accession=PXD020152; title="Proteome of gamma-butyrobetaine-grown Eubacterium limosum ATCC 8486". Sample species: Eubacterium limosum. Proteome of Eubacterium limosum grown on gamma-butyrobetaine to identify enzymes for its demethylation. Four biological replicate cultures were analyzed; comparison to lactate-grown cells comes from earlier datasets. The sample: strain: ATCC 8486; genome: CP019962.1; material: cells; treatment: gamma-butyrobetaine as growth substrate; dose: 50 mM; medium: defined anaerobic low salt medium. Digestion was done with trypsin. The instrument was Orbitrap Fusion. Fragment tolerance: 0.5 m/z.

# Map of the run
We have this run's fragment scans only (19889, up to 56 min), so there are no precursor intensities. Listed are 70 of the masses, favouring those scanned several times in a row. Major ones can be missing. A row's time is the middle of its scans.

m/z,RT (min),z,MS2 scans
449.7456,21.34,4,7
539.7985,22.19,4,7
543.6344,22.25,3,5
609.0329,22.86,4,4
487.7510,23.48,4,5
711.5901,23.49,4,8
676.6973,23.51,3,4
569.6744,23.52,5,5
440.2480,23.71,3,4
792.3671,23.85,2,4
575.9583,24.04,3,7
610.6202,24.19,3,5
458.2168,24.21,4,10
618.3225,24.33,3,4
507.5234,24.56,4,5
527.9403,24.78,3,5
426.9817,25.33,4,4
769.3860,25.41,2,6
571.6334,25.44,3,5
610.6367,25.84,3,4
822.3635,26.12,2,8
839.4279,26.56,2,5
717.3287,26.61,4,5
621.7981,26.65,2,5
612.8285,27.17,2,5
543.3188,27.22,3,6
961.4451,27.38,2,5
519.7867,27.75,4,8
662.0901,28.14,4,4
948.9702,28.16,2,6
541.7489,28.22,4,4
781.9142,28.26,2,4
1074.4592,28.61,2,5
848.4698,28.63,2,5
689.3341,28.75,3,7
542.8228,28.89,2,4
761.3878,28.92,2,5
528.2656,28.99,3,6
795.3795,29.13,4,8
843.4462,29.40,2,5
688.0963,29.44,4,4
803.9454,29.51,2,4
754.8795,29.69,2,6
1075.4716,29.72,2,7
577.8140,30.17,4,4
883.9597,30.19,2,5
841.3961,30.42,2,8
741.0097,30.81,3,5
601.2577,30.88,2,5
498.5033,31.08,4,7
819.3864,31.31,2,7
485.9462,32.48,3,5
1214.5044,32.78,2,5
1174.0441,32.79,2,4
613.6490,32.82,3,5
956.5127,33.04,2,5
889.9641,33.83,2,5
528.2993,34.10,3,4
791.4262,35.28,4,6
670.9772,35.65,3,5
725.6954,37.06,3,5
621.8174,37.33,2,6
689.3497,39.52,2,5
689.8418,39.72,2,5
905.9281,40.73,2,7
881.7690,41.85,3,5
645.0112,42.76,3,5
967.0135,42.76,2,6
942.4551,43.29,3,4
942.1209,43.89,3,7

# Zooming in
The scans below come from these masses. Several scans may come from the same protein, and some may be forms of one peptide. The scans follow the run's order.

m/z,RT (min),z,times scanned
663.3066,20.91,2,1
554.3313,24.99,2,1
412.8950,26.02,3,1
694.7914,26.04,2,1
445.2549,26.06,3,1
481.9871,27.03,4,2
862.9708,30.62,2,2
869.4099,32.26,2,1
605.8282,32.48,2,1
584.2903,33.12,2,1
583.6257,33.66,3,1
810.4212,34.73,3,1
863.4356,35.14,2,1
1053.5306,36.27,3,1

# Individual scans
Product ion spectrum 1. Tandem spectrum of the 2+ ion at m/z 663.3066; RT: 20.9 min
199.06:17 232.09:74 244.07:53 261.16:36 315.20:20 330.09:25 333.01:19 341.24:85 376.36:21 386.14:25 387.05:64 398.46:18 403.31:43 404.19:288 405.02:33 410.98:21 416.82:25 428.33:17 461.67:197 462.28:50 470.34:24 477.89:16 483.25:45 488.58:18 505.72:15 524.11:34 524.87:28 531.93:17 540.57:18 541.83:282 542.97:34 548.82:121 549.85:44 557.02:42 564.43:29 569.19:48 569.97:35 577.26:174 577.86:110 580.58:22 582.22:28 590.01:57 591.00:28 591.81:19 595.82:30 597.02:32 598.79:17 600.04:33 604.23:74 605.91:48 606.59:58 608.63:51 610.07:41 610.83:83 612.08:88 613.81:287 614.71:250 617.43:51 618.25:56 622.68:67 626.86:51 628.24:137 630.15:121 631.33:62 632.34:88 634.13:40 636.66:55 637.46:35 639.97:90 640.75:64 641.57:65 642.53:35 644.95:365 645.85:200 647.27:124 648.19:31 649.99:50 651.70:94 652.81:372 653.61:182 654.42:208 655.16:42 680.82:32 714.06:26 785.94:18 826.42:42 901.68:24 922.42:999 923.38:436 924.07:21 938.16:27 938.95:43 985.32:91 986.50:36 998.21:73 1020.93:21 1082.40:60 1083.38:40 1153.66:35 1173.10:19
Ion assignments:
y3	341.24
y4	470.34
y8	922.42
y8 2+	461.67
y9 2+	541.83
y10	1153.66
y10 2+	577.26
b4	404.19
b9	985.32
b4-H2O	386.14
b5-H2O	483.25
prec-H2O 2+	654.42
b4 13C	405.02
y8 13C	923.38
b9 13C	986.50
Top hit: TAAC(cam)PPEEEPPK (very high, 99%)

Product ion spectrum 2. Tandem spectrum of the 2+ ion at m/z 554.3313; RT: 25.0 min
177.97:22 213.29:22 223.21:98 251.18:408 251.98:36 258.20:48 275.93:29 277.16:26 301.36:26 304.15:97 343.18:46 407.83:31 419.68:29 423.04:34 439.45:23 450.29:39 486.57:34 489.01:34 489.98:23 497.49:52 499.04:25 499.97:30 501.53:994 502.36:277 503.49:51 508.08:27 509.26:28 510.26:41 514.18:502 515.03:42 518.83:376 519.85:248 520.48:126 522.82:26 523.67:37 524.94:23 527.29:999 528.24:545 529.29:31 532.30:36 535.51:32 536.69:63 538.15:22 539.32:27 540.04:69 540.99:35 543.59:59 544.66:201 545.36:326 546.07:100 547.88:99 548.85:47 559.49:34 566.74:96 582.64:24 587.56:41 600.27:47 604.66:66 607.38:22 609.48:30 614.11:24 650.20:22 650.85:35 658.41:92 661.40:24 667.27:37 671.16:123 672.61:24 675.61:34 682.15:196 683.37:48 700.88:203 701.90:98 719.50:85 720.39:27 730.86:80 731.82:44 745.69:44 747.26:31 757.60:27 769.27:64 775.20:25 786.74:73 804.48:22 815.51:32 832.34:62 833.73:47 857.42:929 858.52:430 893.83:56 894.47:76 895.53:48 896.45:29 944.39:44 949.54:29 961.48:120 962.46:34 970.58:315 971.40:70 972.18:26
Ion assignments:
y4	502.36
y6	658.41
y8	857.42
y9	970.58
b2	251.18
b4	450.29
b7	719.50
b9	961.48
b3-H2O	304.15
b5-NH3	532.30
b8-NH3	815.51
a2	223.21
prec-H2O 2+	545.36
prec-NH3 2+	546.07
y4 13C	503.49
b7 13C	720.39
y8 13C	858.52
b9 13C	962.46
y9 13C	971.40
Top hit: HLAQVGLLEK (very high, 99%)

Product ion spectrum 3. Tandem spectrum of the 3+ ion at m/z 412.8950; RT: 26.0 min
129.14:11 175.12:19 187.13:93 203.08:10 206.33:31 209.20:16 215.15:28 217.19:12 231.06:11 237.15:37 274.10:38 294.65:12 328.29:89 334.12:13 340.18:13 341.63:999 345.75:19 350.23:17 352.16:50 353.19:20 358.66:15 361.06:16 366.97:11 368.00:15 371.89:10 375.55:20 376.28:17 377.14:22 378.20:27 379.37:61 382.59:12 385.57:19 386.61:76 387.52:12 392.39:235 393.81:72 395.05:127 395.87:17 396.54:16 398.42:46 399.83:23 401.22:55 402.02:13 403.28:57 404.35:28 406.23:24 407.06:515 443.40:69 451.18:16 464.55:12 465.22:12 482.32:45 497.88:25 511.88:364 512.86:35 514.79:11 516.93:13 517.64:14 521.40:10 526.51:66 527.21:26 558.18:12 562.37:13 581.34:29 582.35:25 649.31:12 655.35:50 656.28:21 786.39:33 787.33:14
Ion assignments:
y2	274.10
y5	655.35
y5 2+	328.29
y6	786.39
y6 2+	393.81
y7 2+	443.40
y8 2+	511.88
y8 3+	341.63
b2	215.15
b3	352.16
b8 2+	482.32
a2	187.13
prec-H2O 3+	407.06
y5 13C	656.28
y6 13C	787.33
Top hit: TLHVMPFHVR (very high, 99%)

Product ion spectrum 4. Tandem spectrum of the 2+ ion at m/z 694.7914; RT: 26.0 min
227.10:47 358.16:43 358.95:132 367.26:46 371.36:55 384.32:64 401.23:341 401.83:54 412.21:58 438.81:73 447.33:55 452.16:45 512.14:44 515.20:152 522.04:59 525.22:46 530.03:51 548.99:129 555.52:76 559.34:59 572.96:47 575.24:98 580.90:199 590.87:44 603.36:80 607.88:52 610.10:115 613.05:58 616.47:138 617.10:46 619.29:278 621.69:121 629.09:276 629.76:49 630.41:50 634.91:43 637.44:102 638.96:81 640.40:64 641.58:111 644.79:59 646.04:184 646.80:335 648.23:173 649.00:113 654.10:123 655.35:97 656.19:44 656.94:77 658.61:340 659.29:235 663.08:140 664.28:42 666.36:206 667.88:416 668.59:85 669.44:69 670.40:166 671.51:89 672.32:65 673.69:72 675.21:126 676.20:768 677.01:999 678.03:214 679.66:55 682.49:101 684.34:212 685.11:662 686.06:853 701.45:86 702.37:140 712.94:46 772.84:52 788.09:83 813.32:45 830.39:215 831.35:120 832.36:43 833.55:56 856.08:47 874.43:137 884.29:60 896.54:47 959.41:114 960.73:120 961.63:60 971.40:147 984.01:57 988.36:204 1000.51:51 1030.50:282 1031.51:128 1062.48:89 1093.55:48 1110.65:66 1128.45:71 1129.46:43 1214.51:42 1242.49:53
Ion assignments:
y3	401.23
y4	515.20
y5	701.45
y6	830.39
y7	959.41
y8	1030.50
y11 2+	637.44
b6	559.34
b8	874.43
b9	988.36
b11	1214.51
y5-NH3	684.34
y6-NH3	813.32
b5-H2O	412.21
b9-NH3	971.40
prec-H2O 2+	686.06
y6 13C	831.35
y8 13C	1031.51
Top hit: DN(deam)GAAEEWNPER (high, 90%)

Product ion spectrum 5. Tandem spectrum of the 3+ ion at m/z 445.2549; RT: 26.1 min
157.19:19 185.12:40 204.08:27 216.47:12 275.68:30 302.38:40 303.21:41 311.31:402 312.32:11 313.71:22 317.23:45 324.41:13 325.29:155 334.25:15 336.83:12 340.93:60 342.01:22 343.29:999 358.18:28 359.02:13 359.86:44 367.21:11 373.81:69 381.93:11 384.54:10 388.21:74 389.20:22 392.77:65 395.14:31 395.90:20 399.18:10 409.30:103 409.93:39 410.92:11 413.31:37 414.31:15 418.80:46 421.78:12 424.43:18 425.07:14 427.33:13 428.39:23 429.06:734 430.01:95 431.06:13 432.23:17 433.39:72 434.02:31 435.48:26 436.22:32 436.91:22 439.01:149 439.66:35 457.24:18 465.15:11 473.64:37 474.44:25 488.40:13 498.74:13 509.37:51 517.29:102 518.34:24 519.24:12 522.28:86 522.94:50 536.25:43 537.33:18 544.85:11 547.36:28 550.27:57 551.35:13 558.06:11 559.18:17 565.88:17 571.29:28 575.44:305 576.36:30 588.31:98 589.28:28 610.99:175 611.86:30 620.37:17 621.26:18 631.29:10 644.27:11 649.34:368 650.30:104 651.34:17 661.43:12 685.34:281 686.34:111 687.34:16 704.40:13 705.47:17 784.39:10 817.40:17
Ion assignments:
y2	204.08
y3	317.23
y4	388.21
y5	517.29
y6	588.31
y7	685.34
y7 2+	343.29
y8 2+	392.77
y11 2+	575.44
y12 2+	610.99
b2	185.12
b5	550.27
b6	649.34
b6 2+	325.29
b7 2+	373.81
b8 2+	409.30
b10 2+	509.37
a5	522.28
y4 13C	389.20
y5 13C	518.34
b5 13C	551.35
y6 13C	589.28
b6 13C	650.30
y7 13C	686.34
Top hit: IALHDVPAEAIGK (very high, 99%)

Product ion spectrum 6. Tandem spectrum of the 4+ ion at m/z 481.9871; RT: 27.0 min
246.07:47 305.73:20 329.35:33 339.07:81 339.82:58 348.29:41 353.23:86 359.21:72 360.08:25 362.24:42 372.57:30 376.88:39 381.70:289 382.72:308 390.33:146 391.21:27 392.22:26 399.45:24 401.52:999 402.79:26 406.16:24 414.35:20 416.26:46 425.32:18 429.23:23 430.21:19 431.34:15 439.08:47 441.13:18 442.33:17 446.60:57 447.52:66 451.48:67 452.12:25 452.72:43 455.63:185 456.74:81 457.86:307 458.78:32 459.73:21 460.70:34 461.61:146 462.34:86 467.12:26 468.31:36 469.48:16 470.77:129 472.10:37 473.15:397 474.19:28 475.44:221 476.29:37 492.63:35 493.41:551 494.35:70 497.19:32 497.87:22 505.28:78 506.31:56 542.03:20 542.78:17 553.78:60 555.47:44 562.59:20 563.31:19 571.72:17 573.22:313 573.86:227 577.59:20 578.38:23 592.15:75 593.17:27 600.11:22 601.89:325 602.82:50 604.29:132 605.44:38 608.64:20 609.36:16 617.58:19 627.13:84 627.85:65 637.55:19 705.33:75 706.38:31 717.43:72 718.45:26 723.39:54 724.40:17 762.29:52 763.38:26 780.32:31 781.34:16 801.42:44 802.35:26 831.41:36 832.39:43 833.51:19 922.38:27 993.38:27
Ion assignments:
y7	801.42
y8 2+	457.86
y9 2+	493.41
y10 2+	573.22
y10 3+	382.72
y11 2+	601.89
b7	780.32
b8 2+	470.77
b7-H2O 2+	381.70
b8-H2O 2+	461.61
y11 3+ or y7 2+	401.52
b7 13C	781.34
y7 13C	802.35
Top hit: ELHDDLGC(cam)AIPSHGYLK (very high, 99%)

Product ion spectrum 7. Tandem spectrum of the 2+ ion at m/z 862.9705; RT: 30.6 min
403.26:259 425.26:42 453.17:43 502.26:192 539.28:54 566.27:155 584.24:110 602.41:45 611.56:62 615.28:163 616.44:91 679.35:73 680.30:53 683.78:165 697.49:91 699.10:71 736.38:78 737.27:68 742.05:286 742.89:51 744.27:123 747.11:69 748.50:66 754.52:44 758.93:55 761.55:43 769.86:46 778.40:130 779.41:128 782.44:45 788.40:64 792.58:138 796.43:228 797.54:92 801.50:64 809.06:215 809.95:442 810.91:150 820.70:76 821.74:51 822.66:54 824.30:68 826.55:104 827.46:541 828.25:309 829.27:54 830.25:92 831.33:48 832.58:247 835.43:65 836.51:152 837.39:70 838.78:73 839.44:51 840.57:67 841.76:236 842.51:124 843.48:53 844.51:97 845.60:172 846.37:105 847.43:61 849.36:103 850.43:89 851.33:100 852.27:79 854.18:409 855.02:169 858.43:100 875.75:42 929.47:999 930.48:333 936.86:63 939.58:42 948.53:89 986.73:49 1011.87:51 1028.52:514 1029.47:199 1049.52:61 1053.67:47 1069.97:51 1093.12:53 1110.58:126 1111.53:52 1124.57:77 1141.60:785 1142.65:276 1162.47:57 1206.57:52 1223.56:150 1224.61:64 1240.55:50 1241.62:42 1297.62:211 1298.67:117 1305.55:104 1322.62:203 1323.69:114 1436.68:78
Ion assignments:
y3	403.26
y4	502.26
y5	615.28
y6	744.27
y7	858.43
y8	929.47
y9	1028.52
y10	1141.60
y12	1297.62
y14 2+	742.05
b6	584.24
b7	697.49
b8	796.43
b11	1110.58
b12	1223.56
b13	1322.62
b14	1436.68
y10-NH3	1124.57
b6-H2O	566.27
b7-H2O	679.35
b8-H2O	778.40
b9-H2O	849.36
b12-NH3	1206.57
a9	839.44
prec-H2O 2+	854.18
b8 13C	797.54
y8 13C	930.48
y9 13C	1029.47
b11 13C	1111.53
y10 13C	1142.65
b12 13C	1224.61
y12 13C	1298.67
b13 13C	1323.69
Top hit: LEGQGVLVANELVNNR (very high, 99%)

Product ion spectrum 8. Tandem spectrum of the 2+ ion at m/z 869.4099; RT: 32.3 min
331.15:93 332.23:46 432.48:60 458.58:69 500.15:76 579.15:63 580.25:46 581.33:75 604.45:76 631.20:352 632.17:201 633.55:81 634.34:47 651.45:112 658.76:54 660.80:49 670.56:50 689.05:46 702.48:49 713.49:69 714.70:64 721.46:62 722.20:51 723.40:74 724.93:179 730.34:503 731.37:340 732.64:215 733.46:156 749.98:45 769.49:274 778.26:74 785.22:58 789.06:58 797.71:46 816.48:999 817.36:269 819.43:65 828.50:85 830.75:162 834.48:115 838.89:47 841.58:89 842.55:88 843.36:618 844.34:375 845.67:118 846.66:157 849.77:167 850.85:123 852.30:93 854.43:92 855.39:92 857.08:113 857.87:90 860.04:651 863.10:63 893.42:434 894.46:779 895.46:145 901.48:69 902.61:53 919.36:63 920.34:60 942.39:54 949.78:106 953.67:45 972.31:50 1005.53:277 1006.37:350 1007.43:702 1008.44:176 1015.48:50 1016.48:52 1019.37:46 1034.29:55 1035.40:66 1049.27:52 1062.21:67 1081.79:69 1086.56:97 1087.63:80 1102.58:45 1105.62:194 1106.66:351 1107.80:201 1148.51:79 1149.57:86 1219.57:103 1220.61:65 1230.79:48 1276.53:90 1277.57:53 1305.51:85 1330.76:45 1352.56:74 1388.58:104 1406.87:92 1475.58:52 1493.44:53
Ion assignments:
y5	604.45
y7	919.36
y9	1148.51
y10	1276.53
y12 2+	769.49
b7	819.43
b8	1005.53
y7-H2O	901.48
y8-H2O	1016.48
prec-H2O 2+	860.04
y10 13C	1277.57
Top hit: SINFQNDWEDTLQK (very high, 99%)

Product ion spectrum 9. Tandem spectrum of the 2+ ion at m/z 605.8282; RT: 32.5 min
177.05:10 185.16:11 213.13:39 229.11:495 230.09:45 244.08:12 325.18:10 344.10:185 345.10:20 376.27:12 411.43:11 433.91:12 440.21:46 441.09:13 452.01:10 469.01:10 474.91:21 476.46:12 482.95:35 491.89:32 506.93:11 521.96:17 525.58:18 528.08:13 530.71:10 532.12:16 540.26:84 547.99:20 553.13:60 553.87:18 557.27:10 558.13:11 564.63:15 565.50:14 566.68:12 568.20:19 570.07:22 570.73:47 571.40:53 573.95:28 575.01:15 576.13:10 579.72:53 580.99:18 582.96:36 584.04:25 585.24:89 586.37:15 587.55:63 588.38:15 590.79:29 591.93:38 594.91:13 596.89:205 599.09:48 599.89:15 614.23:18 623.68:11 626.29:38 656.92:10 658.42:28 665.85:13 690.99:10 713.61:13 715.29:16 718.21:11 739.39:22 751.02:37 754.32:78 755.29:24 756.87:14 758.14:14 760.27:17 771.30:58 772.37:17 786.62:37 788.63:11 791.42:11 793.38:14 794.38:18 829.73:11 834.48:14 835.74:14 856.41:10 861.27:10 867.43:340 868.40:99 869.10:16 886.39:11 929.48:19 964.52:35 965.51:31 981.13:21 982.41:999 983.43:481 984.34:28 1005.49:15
Ion assignments:
y2	229.11
y3	344.10
y5	585.24
y6	771.30
b4	440.21
b5	626.29
b7	867.43
b8	982.41
b9 2+	540.26
b8-H2O	964.52
prec-H2O 2+	596.89
b4 13C	441.09
y5 13C	586.37
y6 13C	772.37
b8 13C	983.43
Top hit: KPVDWQIDPL (very high, 99%)

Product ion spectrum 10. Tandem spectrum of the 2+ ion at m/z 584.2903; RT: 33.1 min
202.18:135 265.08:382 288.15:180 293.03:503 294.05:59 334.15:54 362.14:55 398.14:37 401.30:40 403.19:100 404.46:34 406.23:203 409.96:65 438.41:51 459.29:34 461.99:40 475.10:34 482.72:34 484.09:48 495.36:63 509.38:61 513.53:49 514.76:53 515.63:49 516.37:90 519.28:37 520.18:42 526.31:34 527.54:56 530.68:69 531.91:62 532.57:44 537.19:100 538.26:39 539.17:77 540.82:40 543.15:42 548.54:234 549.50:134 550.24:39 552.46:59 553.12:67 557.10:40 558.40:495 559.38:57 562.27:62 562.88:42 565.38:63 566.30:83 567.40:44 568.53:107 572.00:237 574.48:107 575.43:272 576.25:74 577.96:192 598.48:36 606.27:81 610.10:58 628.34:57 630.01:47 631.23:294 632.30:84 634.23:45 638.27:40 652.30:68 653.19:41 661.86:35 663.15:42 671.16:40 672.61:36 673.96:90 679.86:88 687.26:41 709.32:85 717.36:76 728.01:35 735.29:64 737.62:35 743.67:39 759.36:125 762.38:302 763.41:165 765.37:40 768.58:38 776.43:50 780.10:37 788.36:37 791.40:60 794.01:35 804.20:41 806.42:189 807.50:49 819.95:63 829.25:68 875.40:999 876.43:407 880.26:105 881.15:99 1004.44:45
Ion assignments:
y2	288.15
y3	403.19
y4	516.37
y5	631.23
y6	762.38
y7	875.40
y8	1004.44
b2	293.03
b3	406.23
b4	537.19
b5	652.30
b6	765.37
b7	880.26
b5-H2O	634.23
a2	265.08
prec-H2O 2+	575.43
b4 13C	538.26
y5 13C	632.30
y6 13C	763.41
y7 13C	876.43
Top hit: YELMDIDLR (very high, 99%)

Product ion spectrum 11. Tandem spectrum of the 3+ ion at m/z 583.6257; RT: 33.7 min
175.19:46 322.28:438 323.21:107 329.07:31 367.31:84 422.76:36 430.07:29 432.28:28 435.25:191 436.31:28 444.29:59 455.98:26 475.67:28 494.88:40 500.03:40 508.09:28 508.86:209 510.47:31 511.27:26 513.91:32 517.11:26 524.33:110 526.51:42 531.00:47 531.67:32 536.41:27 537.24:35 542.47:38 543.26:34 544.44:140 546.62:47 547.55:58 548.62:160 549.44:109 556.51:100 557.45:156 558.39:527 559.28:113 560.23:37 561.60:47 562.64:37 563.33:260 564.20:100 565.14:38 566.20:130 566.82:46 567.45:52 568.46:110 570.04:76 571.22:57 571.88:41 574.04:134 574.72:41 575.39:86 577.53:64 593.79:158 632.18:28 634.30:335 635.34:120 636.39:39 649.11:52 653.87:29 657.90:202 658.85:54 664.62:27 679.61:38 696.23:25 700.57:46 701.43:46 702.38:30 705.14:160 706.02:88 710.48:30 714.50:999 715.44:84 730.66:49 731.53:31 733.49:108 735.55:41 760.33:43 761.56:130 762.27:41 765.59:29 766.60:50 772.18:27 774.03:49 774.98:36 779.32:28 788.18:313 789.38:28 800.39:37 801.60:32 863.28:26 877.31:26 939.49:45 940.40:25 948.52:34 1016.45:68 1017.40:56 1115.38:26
Ion assignments:
y1	175.19
y2	322.28
y3	435.25
y4	563.33
y5	634.30
y6	733.49
y6 2+	367.31
b9	1016.45
b9 2+	508.86
b10	1115.38
b10 2+	558.39
b11 2+	593.79
b12 2+	657.90
b13 2+	714.50
b14 2+	788.18
y3 13C	436.31
y4 13C	564.20
y5 13C	635.34
b9 13C	1017.40
Top hit: GDHEAITYEVAQIFR (very high, 99%)

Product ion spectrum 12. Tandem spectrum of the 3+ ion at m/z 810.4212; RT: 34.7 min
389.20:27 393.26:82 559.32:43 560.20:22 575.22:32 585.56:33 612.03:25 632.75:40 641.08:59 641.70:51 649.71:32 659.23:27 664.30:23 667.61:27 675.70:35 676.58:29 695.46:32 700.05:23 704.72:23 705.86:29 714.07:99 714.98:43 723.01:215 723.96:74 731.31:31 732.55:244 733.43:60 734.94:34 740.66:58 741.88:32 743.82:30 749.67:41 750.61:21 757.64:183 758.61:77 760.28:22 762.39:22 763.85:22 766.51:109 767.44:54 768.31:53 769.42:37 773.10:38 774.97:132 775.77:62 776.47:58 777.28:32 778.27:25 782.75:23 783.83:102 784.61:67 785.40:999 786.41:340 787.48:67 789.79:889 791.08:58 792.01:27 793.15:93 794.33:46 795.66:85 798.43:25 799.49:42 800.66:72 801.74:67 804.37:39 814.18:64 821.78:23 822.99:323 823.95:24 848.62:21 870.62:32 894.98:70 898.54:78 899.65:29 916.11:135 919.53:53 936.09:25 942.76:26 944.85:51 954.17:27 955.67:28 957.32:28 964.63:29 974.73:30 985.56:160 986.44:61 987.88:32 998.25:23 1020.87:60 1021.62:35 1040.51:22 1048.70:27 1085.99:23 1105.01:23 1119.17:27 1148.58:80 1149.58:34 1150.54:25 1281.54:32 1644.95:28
Ion assignments:
y3	389.20
y5	559.32
y7	785.40
y7 2+	393.26
y8	898.54
y9	985.56
y10	1148.58
y12 2+	695.46
b9	1040.51
b11	1281.54
b12 2+	723.01
b13 2+	766.51
b14 2+	822.99
b12-H2O 2+	714.07
b13-H2O 2+	757.64
y7 13C	786.41
y8 13C	899.65
y9 13C	986.44
y10 13C	1149.58
Top hit: FDNLHLQGDQLYSLPEGITLR (high, 90%)

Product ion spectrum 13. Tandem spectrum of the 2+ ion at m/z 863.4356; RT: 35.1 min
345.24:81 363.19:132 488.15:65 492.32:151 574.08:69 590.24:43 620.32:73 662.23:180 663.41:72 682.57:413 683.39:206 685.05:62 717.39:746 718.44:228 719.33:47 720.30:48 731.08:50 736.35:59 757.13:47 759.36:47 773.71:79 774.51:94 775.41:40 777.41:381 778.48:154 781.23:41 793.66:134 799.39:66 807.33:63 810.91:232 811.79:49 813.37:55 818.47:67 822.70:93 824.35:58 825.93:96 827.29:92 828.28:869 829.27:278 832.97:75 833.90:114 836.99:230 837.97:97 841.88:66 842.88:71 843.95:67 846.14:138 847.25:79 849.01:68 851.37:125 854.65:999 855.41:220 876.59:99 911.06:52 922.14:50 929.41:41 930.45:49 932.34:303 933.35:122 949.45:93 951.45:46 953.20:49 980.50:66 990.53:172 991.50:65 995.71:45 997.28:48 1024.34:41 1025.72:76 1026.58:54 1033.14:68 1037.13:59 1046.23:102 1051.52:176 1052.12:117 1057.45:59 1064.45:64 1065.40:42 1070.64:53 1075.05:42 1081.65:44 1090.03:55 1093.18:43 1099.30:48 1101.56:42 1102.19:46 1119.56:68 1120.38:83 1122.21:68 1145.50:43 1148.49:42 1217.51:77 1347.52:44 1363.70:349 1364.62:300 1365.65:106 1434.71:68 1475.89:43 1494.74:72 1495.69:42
Ion assignments:
y3	345.24
y4	492.32
y7	777.41
y8	876.59
y9	990.53
y10	1119.56
y12	1363.70
y12 2+	682.57
y13	1434.71
y14 2+	799.39
b3	363.19
b6	736.35
b8	949.45
b9	1064.45
b13	1494.74
y10-H2O	1101.56
b5-NH3	590.24
b8-NH3	932.34
b11-NH3	1217.51
prec-H2O 2+	854.65
y7 13C	778.48
b8-NH3 13C	933.35
y9 13C	991.50
b9 13C	1065.40
y12 13C	1364.62
b13 13C	1495.69
Top hit: QYAPFENVN(deam)GLFIGR (very high, 98%)

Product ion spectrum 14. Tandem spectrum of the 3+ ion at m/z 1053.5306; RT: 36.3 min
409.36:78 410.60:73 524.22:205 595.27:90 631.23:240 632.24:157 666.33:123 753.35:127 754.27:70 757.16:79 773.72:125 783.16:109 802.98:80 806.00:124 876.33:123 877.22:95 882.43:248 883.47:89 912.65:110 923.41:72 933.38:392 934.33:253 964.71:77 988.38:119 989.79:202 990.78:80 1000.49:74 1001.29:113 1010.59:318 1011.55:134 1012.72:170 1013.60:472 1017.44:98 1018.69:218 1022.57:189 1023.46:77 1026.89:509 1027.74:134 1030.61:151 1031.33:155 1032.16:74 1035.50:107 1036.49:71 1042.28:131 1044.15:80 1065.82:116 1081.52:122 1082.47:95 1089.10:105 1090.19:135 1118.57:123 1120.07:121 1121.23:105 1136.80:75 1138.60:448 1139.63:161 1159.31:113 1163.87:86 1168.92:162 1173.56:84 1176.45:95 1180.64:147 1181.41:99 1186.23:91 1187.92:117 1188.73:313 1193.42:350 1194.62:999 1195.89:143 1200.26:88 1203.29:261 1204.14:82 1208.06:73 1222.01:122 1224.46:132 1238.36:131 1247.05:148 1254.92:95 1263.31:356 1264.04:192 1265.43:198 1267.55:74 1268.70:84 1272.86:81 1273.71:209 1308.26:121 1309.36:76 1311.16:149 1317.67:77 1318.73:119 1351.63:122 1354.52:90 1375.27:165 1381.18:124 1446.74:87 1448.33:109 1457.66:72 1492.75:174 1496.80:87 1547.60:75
Ion assignments:
y3	409.36
y4	524.22
y5	595.27
y6	666.33
y7	753.35
y8	882.43
y10	1081.52
y11	1180.64
y17 2+	876.33
y24 2+	1224.46
y27 2+	1381.18
b19 2+	933.38
b20 2+	989.79
b24 2+	1203.29
b27 2+	1317.67
b28 2+	1375.27
b10-NH3	1022.57
y9 or y20 2+	1010.59
b11 or b23 2+	1138.60
y7 13C	754.27
y8 13C	883.47
b10-NH3 13C	1023.46
y10 13C	1082.47
Top hit: LLGLPESTNNVPDGAIESGIVAQESAADYAR at M+1 (high, 90%)

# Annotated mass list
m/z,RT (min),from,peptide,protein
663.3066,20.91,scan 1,TAAC(cam)PPEEEPPK,RNA methyltransferase (A0AAC9QR84)
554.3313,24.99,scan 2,HLAQVGLLEK,Amino acid ABC transporter ATP-binding protein (A0AAC9QRH9)
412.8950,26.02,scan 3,TLHVMPFHVR,RNA methyltransferase (A0AAC9QR84)
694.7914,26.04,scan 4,DN(deam)GAAEEWNPER,RNA methyltransferase (A0AAC9QR84)
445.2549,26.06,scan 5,IALHDVPAEAIGK,Triosephosphate isomerase (A0AAC9QRM4)
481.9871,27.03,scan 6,ELHDDLGC(cam)AIPSHGYLK,ung
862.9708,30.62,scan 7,LEGQGVLVANELVNNR,RNA methyltransferase (A0AAC9QR84)
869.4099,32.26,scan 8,SINFQNDWEDTLQK,ung
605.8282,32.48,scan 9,KPVDWQIDPL,ung
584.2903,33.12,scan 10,YELMDIDLR,RNA methyltransferase (A0AAC9QR84)
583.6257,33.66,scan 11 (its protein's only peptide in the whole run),GDHEAITYEVAQIFR,DUF2284 domain-containing protein (A0ABT5UNN3) (rests on one peptide)
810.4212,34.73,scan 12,FDNLHLQGDQLYSLPEGITLR,RNA methyltransferase (A0AAC9QR84)
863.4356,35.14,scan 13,QYAPFENVN(deam)GLFIGR,Triosephosphate isomerase (A0AAC9QRM4)
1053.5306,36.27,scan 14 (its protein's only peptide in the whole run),LLGLPESTNNVPDGAIESGIVAQESAADYAR at M+1,Sensor domain-containing diguanylate cyclase (A0ABT5URE2) (rests on one peptide)

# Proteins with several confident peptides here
- Scans 1, 3, 4, 7, 10 and 12: 6 peptides of RNA methyltransferase (B2M23_01295, A0AAC9QR84). These scans cover residues 124-139, 191-202, 252-260, 281-290, 302-313 and 343-363 of its 462 residues.
- Scans 5 and 13: 2 peptides of Triosephosphate isomerase (B2M23_01955, A0AAC9QRM4). These scans cover residues 151-163 and 223-237 of its 257 residues.
- Scans 6, 8 and 9: 3 peptides of Uracil-DNA glycosylase (ung, A0AAC9QT30). These scans cover residues 2-15, 96-112 and 216-225 of its 225 residues.